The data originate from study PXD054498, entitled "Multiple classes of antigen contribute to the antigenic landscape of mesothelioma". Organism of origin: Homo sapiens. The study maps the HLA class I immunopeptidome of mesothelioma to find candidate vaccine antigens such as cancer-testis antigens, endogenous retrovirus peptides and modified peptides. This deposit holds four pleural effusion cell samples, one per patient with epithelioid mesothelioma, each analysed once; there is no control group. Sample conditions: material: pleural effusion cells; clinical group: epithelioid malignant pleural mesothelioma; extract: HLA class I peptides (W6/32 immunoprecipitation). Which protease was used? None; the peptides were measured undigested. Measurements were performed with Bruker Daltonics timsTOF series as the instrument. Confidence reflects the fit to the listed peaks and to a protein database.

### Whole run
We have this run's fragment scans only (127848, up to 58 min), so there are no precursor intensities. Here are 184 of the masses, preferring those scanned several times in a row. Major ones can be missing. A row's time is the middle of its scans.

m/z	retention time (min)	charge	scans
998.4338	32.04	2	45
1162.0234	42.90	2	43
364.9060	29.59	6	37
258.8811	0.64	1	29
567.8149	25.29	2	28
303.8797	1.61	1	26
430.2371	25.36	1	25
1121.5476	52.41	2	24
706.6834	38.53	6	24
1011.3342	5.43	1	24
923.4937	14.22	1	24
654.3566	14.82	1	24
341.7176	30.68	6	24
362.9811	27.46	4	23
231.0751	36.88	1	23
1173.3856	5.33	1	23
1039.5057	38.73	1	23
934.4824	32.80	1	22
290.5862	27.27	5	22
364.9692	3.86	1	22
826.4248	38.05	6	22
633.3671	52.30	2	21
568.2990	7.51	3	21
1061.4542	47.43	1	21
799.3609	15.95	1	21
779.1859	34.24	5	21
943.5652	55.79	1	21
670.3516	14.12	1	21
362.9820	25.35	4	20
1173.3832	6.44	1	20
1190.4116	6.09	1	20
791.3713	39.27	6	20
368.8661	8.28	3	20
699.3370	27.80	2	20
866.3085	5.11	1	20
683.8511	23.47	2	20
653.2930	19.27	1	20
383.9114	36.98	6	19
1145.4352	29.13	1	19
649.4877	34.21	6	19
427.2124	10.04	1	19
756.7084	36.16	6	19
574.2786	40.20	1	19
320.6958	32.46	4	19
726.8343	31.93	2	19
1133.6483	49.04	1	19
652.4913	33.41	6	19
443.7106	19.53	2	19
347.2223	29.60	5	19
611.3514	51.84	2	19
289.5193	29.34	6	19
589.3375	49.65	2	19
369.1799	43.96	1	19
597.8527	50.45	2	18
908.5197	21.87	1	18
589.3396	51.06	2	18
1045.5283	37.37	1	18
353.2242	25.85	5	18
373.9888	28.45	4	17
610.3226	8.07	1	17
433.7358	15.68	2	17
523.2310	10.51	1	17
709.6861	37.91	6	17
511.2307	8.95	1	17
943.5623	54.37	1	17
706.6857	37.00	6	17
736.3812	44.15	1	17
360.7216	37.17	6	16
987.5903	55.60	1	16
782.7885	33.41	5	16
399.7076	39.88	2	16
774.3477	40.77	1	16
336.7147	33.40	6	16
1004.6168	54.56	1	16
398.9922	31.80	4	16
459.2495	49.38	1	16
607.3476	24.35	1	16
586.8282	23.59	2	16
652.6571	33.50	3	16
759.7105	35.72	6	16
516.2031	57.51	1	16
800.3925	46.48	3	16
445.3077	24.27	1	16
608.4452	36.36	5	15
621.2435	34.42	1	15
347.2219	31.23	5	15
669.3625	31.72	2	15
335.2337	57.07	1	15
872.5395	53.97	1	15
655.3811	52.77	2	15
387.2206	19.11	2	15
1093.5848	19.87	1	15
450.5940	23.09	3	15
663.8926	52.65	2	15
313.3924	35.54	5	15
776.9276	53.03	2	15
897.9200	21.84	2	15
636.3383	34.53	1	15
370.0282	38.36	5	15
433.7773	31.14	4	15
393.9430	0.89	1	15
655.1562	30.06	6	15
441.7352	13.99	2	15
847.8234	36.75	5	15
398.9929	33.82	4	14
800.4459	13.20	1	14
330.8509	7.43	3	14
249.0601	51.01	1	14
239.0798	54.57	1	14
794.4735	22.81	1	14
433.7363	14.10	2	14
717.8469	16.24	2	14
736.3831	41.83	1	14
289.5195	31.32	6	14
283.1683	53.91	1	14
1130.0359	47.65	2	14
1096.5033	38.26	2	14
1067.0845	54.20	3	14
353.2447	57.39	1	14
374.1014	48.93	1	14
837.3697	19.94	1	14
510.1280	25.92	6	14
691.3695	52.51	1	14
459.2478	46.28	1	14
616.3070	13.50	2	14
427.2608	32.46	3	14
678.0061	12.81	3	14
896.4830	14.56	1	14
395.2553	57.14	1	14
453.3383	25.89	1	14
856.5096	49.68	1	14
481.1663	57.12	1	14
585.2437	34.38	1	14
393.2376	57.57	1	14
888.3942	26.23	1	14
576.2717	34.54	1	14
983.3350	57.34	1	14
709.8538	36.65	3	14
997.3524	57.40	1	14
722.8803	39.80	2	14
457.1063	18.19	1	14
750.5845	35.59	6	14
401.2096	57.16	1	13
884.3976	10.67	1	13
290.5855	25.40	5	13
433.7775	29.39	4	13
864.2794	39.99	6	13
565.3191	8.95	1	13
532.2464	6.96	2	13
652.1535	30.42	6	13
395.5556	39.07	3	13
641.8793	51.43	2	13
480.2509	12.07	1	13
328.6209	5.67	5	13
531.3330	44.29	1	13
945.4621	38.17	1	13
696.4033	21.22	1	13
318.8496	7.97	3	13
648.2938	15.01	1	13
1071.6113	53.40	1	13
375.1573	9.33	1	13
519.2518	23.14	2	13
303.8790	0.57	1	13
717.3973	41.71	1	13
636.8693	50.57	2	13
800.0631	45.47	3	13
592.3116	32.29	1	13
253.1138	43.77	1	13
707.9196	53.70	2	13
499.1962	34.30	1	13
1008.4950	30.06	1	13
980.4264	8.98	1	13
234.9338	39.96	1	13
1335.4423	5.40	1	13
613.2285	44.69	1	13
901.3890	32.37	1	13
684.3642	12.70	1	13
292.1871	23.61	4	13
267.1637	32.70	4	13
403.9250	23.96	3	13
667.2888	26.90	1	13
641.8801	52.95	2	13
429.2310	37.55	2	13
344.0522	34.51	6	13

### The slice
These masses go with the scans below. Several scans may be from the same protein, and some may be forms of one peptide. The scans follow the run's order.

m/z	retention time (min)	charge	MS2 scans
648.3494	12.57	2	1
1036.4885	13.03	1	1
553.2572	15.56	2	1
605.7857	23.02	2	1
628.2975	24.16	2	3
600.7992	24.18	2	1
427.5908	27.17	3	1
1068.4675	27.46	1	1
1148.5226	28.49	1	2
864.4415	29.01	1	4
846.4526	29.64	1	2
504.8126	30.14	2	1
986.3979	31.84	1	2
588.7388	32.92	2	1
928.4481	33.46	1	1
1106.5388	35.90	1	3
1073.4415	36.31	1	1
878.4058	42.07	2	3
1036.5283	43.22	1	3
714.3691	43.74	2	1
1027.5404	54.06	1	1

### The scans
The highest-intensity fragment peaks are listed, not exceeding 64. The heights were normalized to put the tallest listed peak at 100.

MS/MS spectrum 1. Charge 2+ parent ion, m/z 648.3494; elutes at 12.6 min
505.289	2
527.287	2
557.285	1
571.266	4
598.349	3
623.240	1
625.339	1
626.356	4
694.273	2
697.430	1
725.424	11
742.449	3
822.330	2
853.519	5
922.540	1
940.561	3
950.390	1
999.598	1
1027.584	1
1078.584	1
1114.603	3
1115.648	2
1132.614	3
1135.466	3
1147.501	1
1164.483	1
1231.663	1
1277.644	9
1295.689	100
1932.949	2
Match: RQLEVVKSSSY (almost certain, 99%)
Fragment annotation:
mz,ion
505.289,b(9)-H2O++
527.287,b(4)
571.266,y(5)
626.356,b(5)
697.430,a(6)
725.424,b(6)
853.519,b(7)
922.540,b(8)-H2O
940.561,b(8)
999.598,a(9)
1027.584,b(9)
1114.603,b(10)
1295.689,precursor

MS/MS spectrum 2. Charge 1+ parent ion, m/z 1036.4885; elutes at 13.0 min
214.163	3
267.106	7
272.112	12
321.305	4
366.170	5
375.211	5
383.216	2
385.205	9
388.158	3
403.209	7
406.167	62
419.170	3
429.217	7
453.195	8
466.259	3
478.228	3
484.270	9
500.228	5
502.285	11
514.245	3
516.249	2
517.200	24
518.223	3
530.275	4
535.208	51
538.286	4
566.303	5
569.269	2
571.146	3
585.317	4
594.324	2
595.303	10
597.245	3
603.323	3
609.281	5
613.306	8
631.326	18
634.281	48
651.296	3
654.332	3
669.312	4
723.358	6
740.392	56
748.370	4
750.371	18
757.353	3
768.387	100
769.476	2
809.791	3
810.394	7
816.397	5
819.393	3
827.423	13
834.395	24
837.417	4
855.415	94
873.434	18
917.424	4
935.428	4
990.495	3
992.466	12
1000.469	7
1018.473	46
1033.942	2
Match: TTSIVEHSY (almost certain, 99%)
Fragment annotation:
mz,ion
267.106,internal EH
366.170,internal VEH
385.205,b(4)-H2O
388.158,y(3)-H2O
403.209,b(4)
406.167,y(3)
484.270,b(5)-H2O
502.285,b(5)
517.200,y(4)-H2O
535.208,y(4)
603.323,a(6)
613.306,b(6)-H2O
631.326,b(6)
634.281,y(5)
740.392,a(7)
750.371,b(7)-H2O
768.387,b(7)
816.397,y(7)-H2O
827.423,a(8)
834.395,y(7)
837.417,b(8)-H2O
855.415,b(8)
917.424,y(8)-H2O
935.428,y(8)
1018.473,precursor-H2O

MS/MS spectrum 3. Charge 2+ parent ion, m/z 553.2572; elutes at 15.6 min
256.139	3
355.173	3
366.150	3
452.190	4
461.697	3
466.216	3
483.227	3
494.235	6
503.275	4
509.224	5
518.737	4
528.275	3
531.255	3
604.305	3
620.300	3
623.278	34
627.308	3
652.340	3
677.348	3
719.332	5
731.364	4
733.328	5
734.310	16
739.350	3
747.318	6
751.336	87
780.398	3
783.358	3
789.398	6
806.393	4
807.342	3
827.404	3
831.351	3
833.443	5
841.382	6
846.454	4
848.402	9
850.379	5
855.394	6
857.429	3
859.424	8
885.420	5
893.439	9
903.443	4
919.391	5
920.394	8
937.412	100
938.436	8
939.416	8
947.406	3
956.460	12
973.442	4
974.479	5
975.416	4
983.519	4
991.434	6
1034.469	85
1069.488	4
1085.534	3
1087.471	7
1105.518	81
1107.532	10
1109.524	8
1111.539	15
Match: APWQERSTM (almost certain, 99%)
Fragment annotation:
mz,ion
355.173,b(3)
483.227,b(4)
494.235,y(4)
509.224,y(8)-NH3++
623.278,y(5)
733.328,y(6)-H2O
734.310,y(6)-NH3
751.336,y(6)
827.404,a(7)
855.394,b(7)
919.391,y(7)-H2O
920.394,y(7)-NH3
937.412,y(7)
938.436,b(8)-H2O
939.416,b(8)-NH3
956.460,b(8)
1034.469,y(8)

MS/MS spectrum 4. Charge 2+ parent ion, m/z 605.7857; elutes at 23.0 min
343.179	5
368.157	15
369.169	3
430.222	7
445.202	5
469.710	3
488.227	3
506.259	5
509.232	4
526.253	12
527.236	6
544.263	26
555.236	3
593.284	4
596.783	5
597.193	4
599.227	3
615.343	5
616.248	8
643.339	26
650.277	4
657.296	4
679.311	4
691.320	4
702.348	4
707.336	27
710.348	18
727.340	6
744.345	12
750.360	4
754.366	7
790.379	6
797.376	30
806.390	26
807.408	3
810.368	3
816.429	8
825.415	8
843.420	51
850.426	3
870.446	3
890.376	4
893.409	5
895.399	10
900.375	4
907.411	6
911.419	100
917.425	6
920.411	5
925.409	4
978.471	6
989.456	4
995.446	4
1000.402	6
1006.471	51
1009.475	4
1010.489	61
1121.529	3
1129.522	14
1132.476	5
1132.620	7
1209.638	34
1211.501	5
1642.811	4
Match: AEVNSDKVYW (almost certain, 99%)
Fragment annotation:
mz,ion
368.157,y(2)
430.222,internal SDKV
445.202,internal NSDK
506.259,internal DKVY
596.783,precursor-H2O++
599.227,b(6)-NH3
616.248,b(6)
710.348,y(5)
744.345,b(7)
797.376,y(6)
825.415,b(8)-H2O
843.420,b(8)
893.409,y(7)-H2O
911.419,y(7)
978.471,a(9)
989.456,b(9)-NH3
1006.471,b(9)
1010.489,y(8)
1121.529,y(9)-H2O

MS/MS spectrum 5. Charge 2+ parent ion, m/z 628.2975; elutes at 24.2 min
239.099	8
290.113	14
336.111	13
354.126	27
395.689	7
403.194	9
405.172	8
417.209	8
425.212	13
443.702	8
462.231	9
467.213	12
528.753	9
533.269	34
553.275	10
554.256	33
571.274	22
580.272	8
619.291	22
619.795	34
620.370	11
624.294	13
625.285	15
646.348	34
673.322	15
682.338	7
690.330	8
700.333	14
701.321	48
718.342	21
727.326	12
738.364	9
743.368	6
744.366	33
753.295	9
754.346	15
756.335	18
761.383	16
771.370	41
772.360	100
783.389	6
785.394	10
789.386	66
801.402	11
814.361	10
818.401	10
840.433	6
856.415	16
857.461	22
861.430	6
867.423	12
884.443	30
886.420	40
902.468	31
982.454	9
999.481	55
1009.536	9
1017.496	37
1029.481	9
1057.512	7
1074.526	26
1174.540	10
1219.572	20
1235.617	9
Match: QQKGEFAIDGY (almost certain, 99%)
Fragment annotation:
mz,ion
239.099,y(2)
336.111,y(3)-H2O
354.126,y(3)
405.172,internal GEFA
425.212,b(4)-NH3
462.231,internal KGEF
467.213,y(4)
528.753,b(10)-H2O++
553.275,b(5)-H2O
554.256,b(5)-NH3
571.274,b(5)
619.291,precursor-H2O++
619.795,precursor-NH3++
700.333,b(6)-H2O
701.321,b(6)-NH3
718.342,b(6)
761.383,a(7)
771.370,b(7)-H2O
772.360,b(7)-NH3
789.386,b(7)
814.361,y(7)
884.443,b(8)-H2O
902.468,b(8)
982.454,y(9)-NH3
999.481,y(9)
1017.496,b(9)
1057.512,b(10)-NH3
1074.526,b(10)

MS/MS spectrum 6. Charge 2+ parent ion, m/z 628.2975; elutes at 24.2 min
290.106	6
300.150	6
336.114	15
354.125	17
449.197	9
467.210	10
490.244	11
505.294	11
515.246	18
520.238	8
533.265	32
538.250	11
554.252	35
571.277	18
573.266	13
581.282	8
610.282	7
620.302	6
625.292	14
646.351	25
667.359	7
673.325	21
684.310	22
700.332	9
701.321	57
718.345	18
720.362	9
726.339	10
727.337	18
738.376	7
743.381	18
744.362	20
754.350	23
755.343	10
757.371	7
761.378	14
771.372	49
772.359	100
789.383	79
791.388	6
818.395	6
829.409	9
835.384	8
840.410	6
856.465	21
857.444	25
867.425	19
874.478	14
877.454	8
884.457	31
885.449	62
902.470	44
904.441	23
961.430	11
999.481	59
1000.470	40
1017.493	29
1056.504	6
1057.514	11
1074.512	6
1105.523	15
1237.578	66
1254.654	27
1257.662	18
The same precursor as scan 5 and at about the same time. The peaks in common include that scan's b(6), b(7), b(8), b(9), b(10), y(3), y(4) and y(9).
Match: QQKGEFAIDGY (almost certain, 99%)
Fragment annotation:
mz,ion
300.150,internal AID
336.114,y(3)-H2O
354.125,y(3)
449.197,y(4)-H2O
467.210,y(4)
520.238,y(5)-H2O
538.250,y(5)
554.252,b(5)-NH3
571.277,b(5)
700.332,b(6)-H2O
701.321,b(6)-NH3
718.345,b(6)
761.378,a(7)
771.372,b(7)-H2O
772.359,b(7)-NH3
789.383,b(7)
874.478,a(8)
884.457,b(8)-H2O
885.449,b(8)-NH3
902.470,b(8)
999.481,y(9)
1000.470,b(9)-NH3
1017.493,b(9)
1056.504,b(10)-H2O
1074.512,b(10)

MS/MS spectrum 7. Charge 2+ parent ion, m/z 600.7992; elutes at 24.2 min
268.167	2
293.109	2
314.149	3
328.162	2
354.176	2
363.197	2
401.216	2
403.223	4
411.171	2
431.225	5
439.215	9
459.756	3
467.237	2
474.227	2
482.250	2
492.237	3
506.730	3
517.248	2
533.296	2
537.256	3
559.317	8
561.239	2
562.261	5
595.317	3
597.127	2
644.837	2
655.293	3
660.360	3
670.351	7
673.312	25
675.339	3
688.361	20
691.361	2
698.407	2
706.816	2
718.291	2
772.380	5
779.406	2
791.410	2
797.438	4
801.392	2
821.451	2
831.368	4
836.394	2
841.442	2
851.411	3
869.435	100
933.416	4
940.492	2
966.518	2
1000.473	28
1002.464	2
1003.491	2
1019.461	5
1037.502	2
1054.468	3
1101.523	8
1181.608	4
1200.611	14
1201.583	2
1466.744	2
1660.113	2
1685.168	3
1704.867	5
Match: VTMPVAYKEY (almost certain, 99%)
Fragment annotation:
mz,ion
268.167,internal PVA
293.109,y(2)-H2O
314.149,b(3)-H2O
328.162,internal MPV
363.197,internal AYK
431.225,internal PVAY
439.215,y(3)
492.237,internal AYKE
559.317,internal PVAYK
673.312,y(5)
688.361,internal PVAYKE
772.380,y(6)
869.435,y(7)
1000.473,y(8)
1101.523,y(9)

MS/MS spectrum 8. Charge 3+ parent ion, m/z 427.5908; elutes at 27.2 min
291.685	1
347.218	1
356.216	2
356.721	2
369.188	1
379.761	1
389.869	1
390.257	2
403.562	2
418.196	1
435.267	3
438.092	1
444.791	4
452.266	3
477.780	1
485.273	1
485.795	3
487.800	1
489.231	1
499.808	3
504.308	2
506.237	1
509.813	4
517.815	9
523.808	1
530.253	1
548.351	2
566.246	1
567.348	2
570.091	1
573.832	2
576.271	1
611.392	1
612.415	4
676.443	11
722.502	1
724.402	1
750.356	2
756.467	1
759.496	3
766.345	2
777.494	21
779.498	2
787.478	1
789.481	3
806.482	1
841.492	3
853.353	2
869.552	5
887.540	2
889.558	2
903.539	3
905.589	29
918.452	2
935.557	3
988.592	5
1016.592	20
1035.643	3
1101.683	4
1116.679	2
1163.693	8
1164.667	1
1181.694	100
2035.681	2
Match: VFEKTKRLLF (almost certain, 99%)
Fragment annotation:
mz,ion
444.791,y(7)-NH3++
517.815,y(8)++
548.351,y(4)
676.443,y(5)
759.496,y(6)-H2O
777.494,y(6)
905.589,y(7)
1163.693,y(9)-H2O
1164.667,y(9)-NH3
1181.694,y(9)

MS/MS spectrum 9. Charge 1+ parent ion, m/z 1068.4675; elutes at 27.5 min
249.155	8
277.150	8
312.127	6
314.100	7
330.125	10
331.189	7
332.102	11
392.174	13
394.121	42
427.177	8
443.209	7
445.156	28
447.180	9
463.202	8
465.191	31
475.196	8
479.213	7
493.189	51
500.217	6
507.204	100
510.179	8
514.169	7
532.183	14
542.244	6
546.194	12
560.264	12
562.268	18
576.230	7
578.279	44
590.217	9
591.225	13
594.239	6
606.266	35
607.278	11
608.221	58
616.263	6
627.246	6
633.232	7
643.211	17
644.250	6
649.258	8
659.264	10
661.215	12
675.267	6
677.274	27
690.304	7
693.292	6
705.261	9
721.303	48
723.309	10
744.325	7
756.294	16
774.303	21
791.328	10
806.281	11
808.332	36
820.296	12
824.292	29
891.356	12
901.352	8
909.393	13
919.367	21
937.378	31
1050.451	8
Match: IYDDVDSEL (almost certain, 98%)
Fragment annotation:
mz,ion
249.155,a(2)
277.150,b(2)
314.100,internal DSE-H2O
330.125,internal DDV
332.102,internal DSE
392.174,b(3)
394.121,internal YDD
445.156,internal DDVD
463.202,y(4)
479.213,a(4)
493.189,internal YDDV
507.204,b(4)
562.268,y(5)
578.279,a(5)
606.266,b(5)
607.278,b(5) isotope
659.264,y(6)-H2O
677.274,y(6)
721.303,b(6)
774.303,y(7)-H2O
808.332,b(7)
919.367,b(8)-H2O
937.378,b(8)
1050.451,precursor-H2O

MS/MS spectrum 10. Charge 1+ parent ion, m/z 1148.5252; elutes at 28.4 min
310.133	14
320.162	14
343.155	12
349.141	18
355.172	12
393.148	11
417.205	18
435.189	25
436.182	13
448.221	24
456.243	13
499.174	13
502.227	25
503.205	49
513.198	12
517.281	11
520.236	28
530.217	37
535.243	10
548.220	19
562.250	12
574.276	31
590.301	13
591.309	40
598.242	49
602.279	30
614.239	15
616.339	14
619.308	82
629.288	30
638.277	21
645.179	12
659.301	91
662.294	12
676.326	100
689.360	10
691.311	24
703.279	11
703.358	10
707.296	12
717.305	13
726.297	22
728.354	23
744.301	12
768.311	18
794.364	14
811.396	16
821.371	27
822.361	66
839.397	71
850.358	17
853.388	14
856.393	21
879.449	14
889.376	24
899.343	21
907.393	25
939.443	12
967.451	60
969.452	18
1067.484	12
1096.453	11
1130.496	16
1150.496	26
Match: QIYDVGYQY (almost certain, 99%)
Fragment annotation:
mz,ion
310.133,y(2)
320.162,internal VGY
435.189,internal YDVG
448.221,internal VGYQ
502.227,b(4)-H2O
503.205,b(4)-NH3
513.198,y(4)-NH3
520.236,b(4)
530.217,y(4)
591.309,a(5)
602.279,b(5)-NH3
619.308,b(5)
629.288,y(5)
659.301,b(6)-NH3
676.326,b(6)
726.297,y(6)-H2O
744.301,y(6)
811.396,a(7)
821.371,b(7)-H2O
822.361,b(7)-NH3
839.397,b(7)
889.376,y(7)-H2O
907.393,y(7)
939.443,a(8)
967.451,b(8)
1130.496,precursor-H2O

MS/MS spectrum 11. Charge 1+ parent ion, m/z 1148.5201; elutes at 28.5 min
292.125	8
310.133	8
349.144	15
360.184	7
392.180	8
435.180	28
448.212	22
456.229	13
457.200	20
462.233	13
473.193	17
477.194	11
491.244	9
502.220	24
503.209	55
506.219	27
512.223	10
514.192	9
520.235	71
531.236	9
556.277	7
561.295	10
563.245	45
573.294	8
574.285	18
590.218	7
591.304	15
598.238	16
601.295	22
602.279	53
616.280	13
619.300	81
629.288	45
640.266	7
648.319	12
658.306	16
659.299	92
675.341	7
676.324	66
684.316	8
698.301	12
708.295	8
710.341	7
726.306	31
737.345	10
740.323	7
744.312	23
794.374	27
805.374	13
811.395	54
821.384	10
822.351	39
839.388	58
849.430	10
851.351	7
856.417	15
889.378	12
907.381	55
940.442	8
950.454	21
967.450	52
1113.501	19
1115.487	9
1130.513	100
Same precursor as scan 10 and at about the same time. The peaks in common include that scan's b(5), b(6), b(7), b(8), y(2), y(5), y(6) and y(7).
Match: QIYDVGYQY (almost certain, 99%)
Fragment annotation:
mz,ion
292.125,y(2)-H2O
310.133,y(2)
349.144,internal GYQ
392.180,internal IYD
435.180,internal YDVG
448.212,internal VGYQ
473.193,y(3)
491.244,internal IYDV
502.220,b(4)-H2O
503.209,b(4)-NH3
520.235,b(4)
591.304,a(5)
601.295,b(5)-H2O
602.279,b(5)-NH3
619.300,b(5)
629.288,y(5)
658.306,b(6)-H2O
659.299,b(6)-NH3
676.324,b(6)
726.306,y(6)-H2O
744.312,y(6)
811.395,a(7)
821.384,b(7)-H2O
822.351,b(7)-NH3
839.388,b(7)
889.378,y(7)-H2O
907.381,y(7)
967.450,b(8)
1130.513,precursor-H2O

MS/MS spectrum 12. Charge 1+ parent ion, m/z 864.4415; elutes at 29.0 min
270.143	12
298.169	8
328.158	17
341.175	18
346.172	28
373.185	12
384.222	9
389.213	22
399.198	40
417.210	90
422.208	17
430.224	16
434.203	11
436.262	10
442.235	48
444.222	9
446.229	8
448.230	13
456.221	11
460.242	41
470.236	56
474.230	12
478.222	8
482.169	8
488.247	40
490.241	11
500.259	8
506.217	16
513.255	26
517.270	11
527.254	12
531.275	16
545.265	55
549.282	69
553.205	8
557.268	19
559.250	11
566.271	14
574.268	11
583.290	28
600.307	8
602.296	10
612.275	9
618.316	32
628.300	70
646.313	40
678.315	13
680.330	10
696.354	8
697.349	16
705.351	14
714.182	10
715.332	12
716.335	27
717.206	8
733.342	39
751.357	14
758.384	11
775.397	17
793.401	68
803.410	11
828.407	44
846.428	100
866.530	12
Match: APFTAGTSL (almost certain, 99%)
Fragment annotation:
mz,ion
328.158,internal PFT-H2O
346.172,internal PFT
389.213,a(4)
399.198,b(4)-H2O
417.210,b(4)
430.224,y(5)-H2O
448.230,y(5)
470.236,b(5)-H2O
474.230,internal PFTAG
488.247,b(5)
517.270,a(6)
527.254,b(6)-H2O
531.275,y(6)-H2O
545.265,b(6)
549.282,y(6)
618.316,a(7)
628.300,b(7)-H2O
646.313,b(7)
696.354,y(7)
705.351,a(8)
715.332,b(8)-H2O
733.342,b(8)
775.397,y(8)-H2O
793.401,y(8)
846.428,precursor-H2O

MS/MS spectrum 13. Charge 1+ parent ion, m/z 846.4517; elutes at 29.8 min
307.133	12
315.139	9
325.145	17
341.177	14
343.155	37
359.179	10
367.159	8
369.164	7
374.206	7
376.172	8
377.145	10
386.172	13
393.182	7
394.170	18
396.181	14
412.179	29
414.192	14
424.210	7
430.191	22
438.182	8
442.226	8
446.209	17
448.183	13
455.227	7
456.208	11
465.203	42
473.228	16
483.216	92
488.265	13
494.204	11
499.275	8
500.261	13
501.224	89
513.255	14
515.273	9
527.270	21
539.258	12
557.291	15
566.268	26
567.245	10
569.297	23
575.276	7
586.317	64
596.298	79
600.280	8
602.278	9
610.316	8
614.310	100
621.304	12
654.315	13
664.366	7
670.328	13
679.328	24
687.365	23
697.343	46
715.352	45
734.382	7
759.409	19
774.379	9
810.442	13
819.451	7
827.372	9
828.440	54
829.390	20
Match: SPSASALTL (almost certain, 99%)
Fragment annotation:
mz,ion
325.145,b(4)-H2O
343.155,b(4)
412.179,b(5)-H2O
414.192,internal PSASA
430.191,b(5)
473.228,a(6)
483.216,b(6)-H2O
501.224,b(6)
527.270,internal PSASAL
586.317,a(7)
596.298,b(7)-H2O
614.310,b(7)
687.365,a(8)
697.343,b(8)-H2O
715.352,b(8)
759.409,y(8)
828.440,precursor-H2O

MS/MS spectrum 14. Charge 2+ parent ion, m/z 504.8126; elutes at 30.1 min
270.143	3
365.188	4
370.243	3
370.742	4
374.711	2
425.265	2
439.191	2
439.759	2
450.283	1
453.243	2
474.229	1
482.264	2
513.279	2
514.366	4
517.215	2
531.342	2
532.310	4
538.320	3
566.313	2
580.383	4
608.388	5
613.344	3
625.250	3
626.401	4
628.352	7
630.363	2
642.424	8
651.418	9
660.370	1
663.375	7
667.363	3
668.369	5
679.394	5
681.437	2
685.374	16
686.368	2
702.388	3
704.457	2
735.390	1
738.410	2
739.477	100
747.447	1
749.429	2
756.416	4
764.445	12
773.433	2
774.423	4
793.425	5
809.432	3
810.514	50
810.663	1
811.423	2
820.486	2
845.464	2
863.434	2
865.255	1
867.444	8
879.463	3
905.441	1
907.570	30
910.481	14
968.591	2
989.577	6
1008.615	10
Match: TPAPQRLIL (highly likely, 95%)
Fragment annotation:
mz,ion
270.143,b(3)
370.243,y(6)++
514.366,y(4)
608.388,internal PQRLI
642.424,y(5)
739.477,y(6)
764.445,b(7)
810.514,y(7)
907.570,y(8)
1008.615,precursor

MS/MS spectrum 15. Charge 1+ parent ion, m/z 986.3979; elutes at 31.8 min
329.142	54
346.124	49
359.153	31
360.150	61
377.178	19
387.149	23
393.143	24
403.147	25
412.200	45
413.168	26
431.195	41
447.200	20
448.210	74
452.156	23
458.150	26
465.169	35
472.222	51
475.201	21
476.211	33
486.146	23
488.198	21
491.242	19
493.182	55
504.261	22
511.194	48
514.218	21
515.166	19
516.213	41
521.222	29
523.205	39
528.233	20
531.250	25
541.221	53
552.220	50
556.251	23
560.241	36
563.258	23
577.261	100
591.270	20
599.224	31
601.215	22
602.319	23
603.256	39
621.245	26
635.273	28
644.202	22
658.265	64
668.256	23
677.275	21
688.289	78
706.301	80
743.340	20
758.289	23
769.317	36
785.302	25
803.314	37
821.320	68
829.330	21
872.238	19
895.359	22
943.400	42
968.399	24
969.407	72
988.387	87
Match: AEGAFTEDF (almost certain, 99%)
Fragment annotation:
mz,ion
329.142,b(4)
346.124,internal TED
377.178,internal GAFT
448.210,a(5)
476.211,b(5)
493.182,y(4)-H2O
511.194,y(4)
577.261,b(6)
658.265,y(5)
688.289,b(7)-H2O
706.301,b(7)
803.314,b(8)-H2O
821.320,b(8)
968.399,precursor-H2O

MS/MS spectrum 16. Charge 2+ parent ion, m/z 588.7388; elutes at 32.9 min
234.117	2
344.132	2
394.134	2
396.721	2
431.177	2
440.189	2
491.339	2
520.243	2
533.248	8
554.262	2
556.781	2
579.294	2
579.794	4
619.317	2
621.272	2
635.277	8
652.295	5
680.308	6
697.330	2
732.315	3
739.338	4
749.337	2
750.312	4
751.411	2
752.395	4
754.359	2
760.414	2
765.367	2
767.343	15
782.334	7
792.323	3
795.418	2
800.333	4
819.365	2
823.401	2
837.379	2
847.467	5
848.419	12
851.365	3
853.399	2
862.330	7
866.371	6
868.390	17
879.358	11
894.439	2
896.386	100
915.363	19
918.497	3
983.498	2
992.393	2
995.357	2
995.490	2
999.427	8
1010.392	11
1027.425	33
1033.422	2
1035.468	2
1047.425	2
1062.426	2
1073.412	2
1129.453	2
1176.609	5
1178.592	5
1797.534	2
Match: NFDRFSEMM (almost certain, 99%)
Fragment annotation:
mz,ion
234.117,a(2)
440.189,b(7)-NH3++
520.243,internal RFSE
533.248,b(4)
680.308,b(5)
739.338,a(6)
749.337,b(6)-H2O
750.312,b(6)-NH3
767.343,b(6)
782.334,y(6)-H2O
800.333,y(6)
868.390,a(7)
879.358,b(7)-NH3
896.386,b(7)
915.363,y(7)
999.427,a(8)
1010.392,b(8)-NH3
1027.425,b(8)
1062.426,y(8)

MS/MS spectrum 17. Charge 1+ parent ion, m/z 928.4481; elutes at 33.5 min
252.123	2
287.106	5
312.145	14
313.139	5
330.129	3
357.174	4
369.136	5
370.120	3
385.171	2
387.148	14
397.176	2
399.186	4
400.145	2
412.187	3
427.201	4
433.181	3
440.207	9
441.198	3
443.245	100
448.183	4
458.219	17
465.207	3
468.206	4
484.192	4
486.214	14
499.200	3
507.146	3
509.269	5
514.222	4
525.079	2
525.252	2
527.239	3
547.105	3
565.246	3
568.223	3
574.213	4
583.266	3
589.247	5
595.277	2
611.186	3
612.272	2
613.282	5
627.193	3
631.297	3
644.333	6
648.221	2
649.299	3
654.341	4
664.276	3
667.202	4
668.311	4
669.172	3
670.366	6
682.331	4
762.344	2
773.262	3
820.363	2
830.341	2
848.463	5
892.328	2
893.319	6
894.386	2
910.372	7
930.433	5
Match: EEAGVPVDL (almost certain, 99%)
Fragment annotation:
mz,ion
330.129,b(3)
357.174,internal EAGV
369.136,b(4)-H2O
387.148,b(4)
443.245,y(4)
458.219,a(5)
468.206,b(5)-H2O
486.214,b(5)
565.246,b(6)-H2O
583.266,b(6)
654.341,a(7)
670.366,y(7)
682.331,b(7)

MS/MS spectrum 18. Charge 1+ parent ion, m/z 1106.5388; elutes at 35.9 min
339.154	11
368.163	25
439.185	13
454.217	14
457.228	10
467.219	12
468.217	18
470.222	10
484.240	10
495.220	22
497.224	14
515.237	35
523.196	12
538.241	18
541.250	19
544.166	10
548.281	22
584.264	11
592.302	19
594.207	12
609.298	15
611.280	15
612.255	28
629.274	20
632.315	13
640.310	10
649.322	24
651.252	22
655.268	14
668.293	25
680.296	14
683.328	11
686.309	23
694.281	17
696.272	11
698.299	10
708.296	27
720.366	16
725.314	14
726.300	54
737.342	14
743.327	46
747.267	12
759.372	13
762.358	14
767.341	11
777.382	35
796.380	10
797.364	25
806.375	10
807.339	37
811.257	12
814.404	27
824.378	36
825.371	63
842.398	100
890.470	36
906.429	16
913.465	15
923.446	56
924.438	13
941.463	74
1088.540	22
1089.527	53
Match: SELGAGNGGVVF (almost certain, 99%)
Fragment annotation:
mz,ion
497.224,b(6)-H2O
515.237,b(6)
592.302,y(6)
611.280,b(7)-H2O
612.255,b(7)-NH3
629.274,b(7)
632.315,y(7)-NH3
649.322,y(7)
668.293,b(8)-H2O
686.309,b(8)
720.366,y(8)
725.314,b(9)-H2O
726.300,b(9)-NH3
743.327,b(9)
777.382,y(9)
814.404,a(10)
824.378,b(10)-H2O
825.371,b(10)-NH3
842.398,b(10)
890.470,y(10)
913.465,a(11)
923.446,b(11)-H2O
924.438,b(11)-NH3
941.463,b(11)
1088.540,precursor-H2O
1089.527,precursor-NH3

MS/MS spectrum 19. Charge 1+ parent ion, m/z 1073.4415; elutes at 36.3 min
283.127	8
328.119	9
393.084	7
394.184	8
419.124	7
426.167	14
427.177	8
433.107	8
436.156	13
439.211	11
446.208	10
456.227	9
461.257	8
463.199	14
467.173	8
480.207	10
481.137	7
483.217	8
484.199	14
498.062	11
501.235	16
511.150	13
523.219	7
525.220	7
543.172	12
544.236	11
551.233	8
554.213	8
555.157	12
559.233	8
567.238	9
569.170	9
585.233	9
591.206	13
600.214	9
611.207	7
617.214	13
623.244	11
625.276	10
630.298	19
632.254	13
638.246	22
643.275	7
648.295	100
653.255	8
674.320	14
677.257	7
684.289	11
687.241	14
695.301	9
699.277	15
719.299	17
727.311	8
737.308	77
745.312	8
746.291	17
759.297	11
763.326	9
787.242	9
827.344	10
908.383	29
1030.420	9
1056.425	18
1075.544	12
Match: FYDPDVGNF (almost certain, 99%)
Fragment annotation:
mz,ion
328.119,internal DPD
426.167,b(3)
427.177,internal DPDV
483.217,internal PDVGN
523.219,b(4)
630.298,y(6)-H2O
638.246,b(5)
648.295,y(6)
719.299,b(6)-H2O
737.308,b(6)
745.312,y(7)-H2O
746.291,y(7)-NH3
763.326,y(7)
908.383,b(8)
1056.425,precursor-NH3

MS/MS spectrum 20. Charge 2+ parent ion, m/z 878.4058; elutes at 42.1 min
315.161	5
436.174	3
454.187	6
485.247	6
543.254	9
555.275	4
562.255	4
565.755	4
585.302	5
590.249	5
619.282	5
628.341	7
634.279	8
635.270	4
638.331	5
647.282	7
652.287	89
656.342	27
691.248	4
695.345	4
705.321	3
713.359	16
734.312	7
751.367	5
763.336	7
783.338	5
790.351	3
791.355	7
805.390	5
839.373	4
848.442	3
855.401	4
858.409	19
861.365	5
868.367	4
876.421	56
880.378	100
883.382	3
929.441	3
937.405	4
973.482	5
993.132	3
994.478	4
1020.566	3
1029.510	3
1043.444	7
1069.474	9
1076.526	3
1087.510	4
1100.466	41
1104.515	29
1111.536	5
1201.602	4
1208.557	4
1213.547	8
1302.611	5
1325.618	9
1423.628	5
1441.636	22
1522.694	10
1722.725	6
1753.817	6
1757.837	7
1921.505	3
Match: no reliable match

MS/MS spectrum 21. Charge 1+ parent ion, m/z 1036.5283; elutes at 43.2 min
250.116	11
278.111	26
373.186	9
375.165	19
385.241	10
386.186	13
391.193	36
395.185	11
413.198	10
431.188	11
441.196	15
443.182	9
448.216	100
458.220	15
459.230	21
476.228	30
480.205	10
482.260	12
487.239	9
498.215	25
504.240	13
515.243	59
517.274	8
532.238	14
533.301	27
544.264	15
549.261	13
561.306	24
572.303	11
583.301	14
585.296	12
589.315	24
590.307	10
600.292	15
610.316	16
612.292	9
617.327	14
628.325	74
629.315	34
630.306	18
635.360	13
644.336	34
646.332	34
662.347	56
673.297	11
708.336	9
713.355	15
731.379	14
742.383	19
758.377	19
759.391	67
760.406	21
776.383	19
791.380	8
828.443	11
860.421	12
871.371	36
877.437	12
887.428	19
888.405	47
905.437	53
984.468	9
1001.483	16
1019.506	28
Match: NYLGLTNEL (almost certain, 99%)
Fragment annotation:
mz,ion
250.116,a(2)
278.111,b(2)
385.241,internal LGLT
391.193,b(3)
431.188,b(4)-NH3
448.216,b(4)
458.220,y(4)-H2O
476.228,y(4)
533.301,a(5)
544.264,b(5)-NH3
561.306,b(5)
572.303,y(5)-NH3
589.315,y(5)
628.325,y(6)-H2O
629.315,y(6)-NH3
644.336,b(6)-H2O
646.332,y(6)
662.347,b(6)
742.383,y(7)-NH3
758.377,b(7)-H2O
776.383,b(7)
877.437,a(8)
887.428,b(8)-H2O
888.405,b(8)-NH3
905.437,b(8)
1019.506,precursor-NH3

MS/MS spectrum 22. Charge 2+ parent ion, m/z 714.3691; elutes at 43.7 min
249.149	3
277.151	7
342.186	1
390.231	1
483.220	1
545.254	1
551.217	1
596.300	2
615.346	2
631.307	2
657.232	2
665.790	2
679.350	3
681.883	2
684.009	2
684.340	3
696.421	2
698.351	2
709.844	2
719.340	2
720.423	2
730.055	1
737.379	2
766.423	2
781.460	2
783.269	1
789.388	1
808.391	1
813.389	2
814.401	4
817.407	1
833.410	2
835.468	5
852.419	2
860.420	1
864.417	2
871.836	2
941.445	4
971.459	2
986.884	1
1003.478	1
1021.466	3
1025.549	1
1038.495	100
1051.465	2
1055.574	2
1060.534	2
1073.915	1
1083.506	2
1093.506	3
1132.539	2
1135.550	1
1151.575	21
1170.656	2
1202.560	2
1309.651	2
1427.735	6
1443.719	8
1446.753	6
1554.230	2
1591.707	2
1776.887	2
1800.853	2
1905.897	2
Match: LYLPQEQLTHW (almost certain, 99%)
Fragment annotation:
mz,ion
277.151,b(2)
390.231,b(3)
483.220,internal PQEQ
596.300,internal PQEQL
615.346,b(5)
684.340,y(5)
813.389,y(6)
941.445,y(7)
1021.466,y(8)-NH3
1038.495,y(8)
1151.575,y(9)
1427.735,precursor

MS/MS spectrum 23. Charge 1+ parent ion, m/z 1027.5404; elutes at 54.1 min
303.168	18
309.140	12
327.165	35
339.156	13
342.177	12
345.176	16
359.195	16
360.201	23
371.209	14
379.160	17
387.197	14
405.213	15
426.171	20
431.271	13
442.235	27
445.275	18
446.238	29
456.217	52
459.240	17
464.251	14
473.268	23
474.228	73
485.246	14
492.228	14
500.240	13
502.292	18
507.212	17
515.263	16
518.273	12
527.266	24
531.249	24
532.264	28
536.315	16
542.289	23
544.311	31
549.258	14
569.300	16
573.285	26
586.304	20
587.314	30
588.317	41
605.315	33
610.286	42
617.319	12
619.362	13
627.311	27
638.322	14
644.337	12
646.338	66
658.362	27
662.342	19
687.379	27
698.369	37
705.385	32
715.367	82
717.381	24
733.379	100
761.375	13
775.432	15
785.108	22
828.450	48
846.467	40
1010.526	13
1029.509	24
Match: SIGSFIGALY (almost certain, 99%)
Fragment annotation:
mz,ion
345.176,b(4)
405.213,y(4)-H2O
464.251,a(5)
474.228,b(5)-H2O
492.228,b(5)
536.315,y(5)
587.314,b(6)-H2O
605.315,b(6)
644.337,b(7)-H2O
662.342,b(7)
705.385,a(8)
715.367,b(8)-H2O
733.379,b(8)
828.450,b(9)-H2O
846.467,b(9)
1010.526,precursor-NH3

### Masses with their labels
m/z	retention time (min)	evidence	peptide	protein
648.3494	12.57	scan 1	RQLEVVKSSSY	PNPLA6
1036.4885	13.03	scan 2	TTSIVEHSY	APOL3
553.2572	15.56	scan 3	APWQERSTM	GSDMD
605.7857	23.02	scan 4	AEVNSDKVYW	TGM1
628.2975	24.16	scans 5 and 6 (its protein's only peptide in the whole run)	QQKGEFAIDGY	SKAP2 (rests on one peptide)
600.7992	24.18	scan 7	VTMPVAYKEY	TGM1
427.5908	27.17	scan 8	VFEKTKRLLF	SIVA1
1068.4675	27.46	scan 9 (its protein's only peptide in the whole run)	IYDDVDSEL	NFATC3 (rests on one peptide)
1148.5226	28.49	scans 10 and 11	QIYDVGYQY	PNPLA6
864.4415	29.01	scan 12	APFTAGTSL	APOL3
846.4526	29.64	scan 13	SPSASALTL	SRCAP
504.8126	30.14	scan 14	TPAPQRLIL	SRCAP
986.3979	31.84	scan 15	AEGAFTEDF	GSDMD
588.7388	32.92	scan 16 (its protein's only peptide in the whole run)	NFDRFSEMM	PTGES3 (rests on one peptide)
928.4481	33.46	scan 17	EEAGVPVDL	PNPLA6
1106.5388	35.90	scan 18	SELGAGNGGVVF	MAP2K1
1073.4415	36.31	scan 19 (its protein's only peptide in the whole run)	FYDPDVGNF	HDAC3 (rests on one peptide)
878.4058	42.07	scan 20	not assigned	-
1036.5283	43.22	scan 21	NYLGLTNEL	PNPLA6
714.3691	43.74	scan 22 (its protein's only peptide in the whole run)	LYLPQEQLTHW	C6orf62 (rests on one peptide)
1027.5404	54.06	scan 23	SIGSFIGALY	PNPLA6

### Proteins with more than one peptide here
- Scans 1, 10, 11, 17, 21 and 23: 5 peptides of Patatin-like phospholipase domain-containing protein 6 (PNPLA6, Q8IY17). These scans cover residues 333-341, 1001-1009, 1014-1023, 1210-1220 and 1241-1249 of its 1375 residues.
- Scans 2 and 12: 2 peptides of Apolipoprotein L3 (APOL3, O95236). These scans cover residues 209-217 and 236-244 of its 402 residues.
- Scans 3 and 15: 2 peptides of Gasdermin-D (GSDMD, P57764). These scans cover residues 279-287 and 413-421 of its 484 residues.
- Scans 4 and 7: 2 peptides of Protein-glutamine gamma-glutamyltransferase K (TGM1, P22735). These scans cover residues 496-505 and 646-655 of its 817 residues.
- Scans 13 and 14: 2 peptides of Helicase SRCAP (SRCAP, Q6ZRS2). These scans cover residues 1163-1171 and 1499-1507 of its 3230 residues.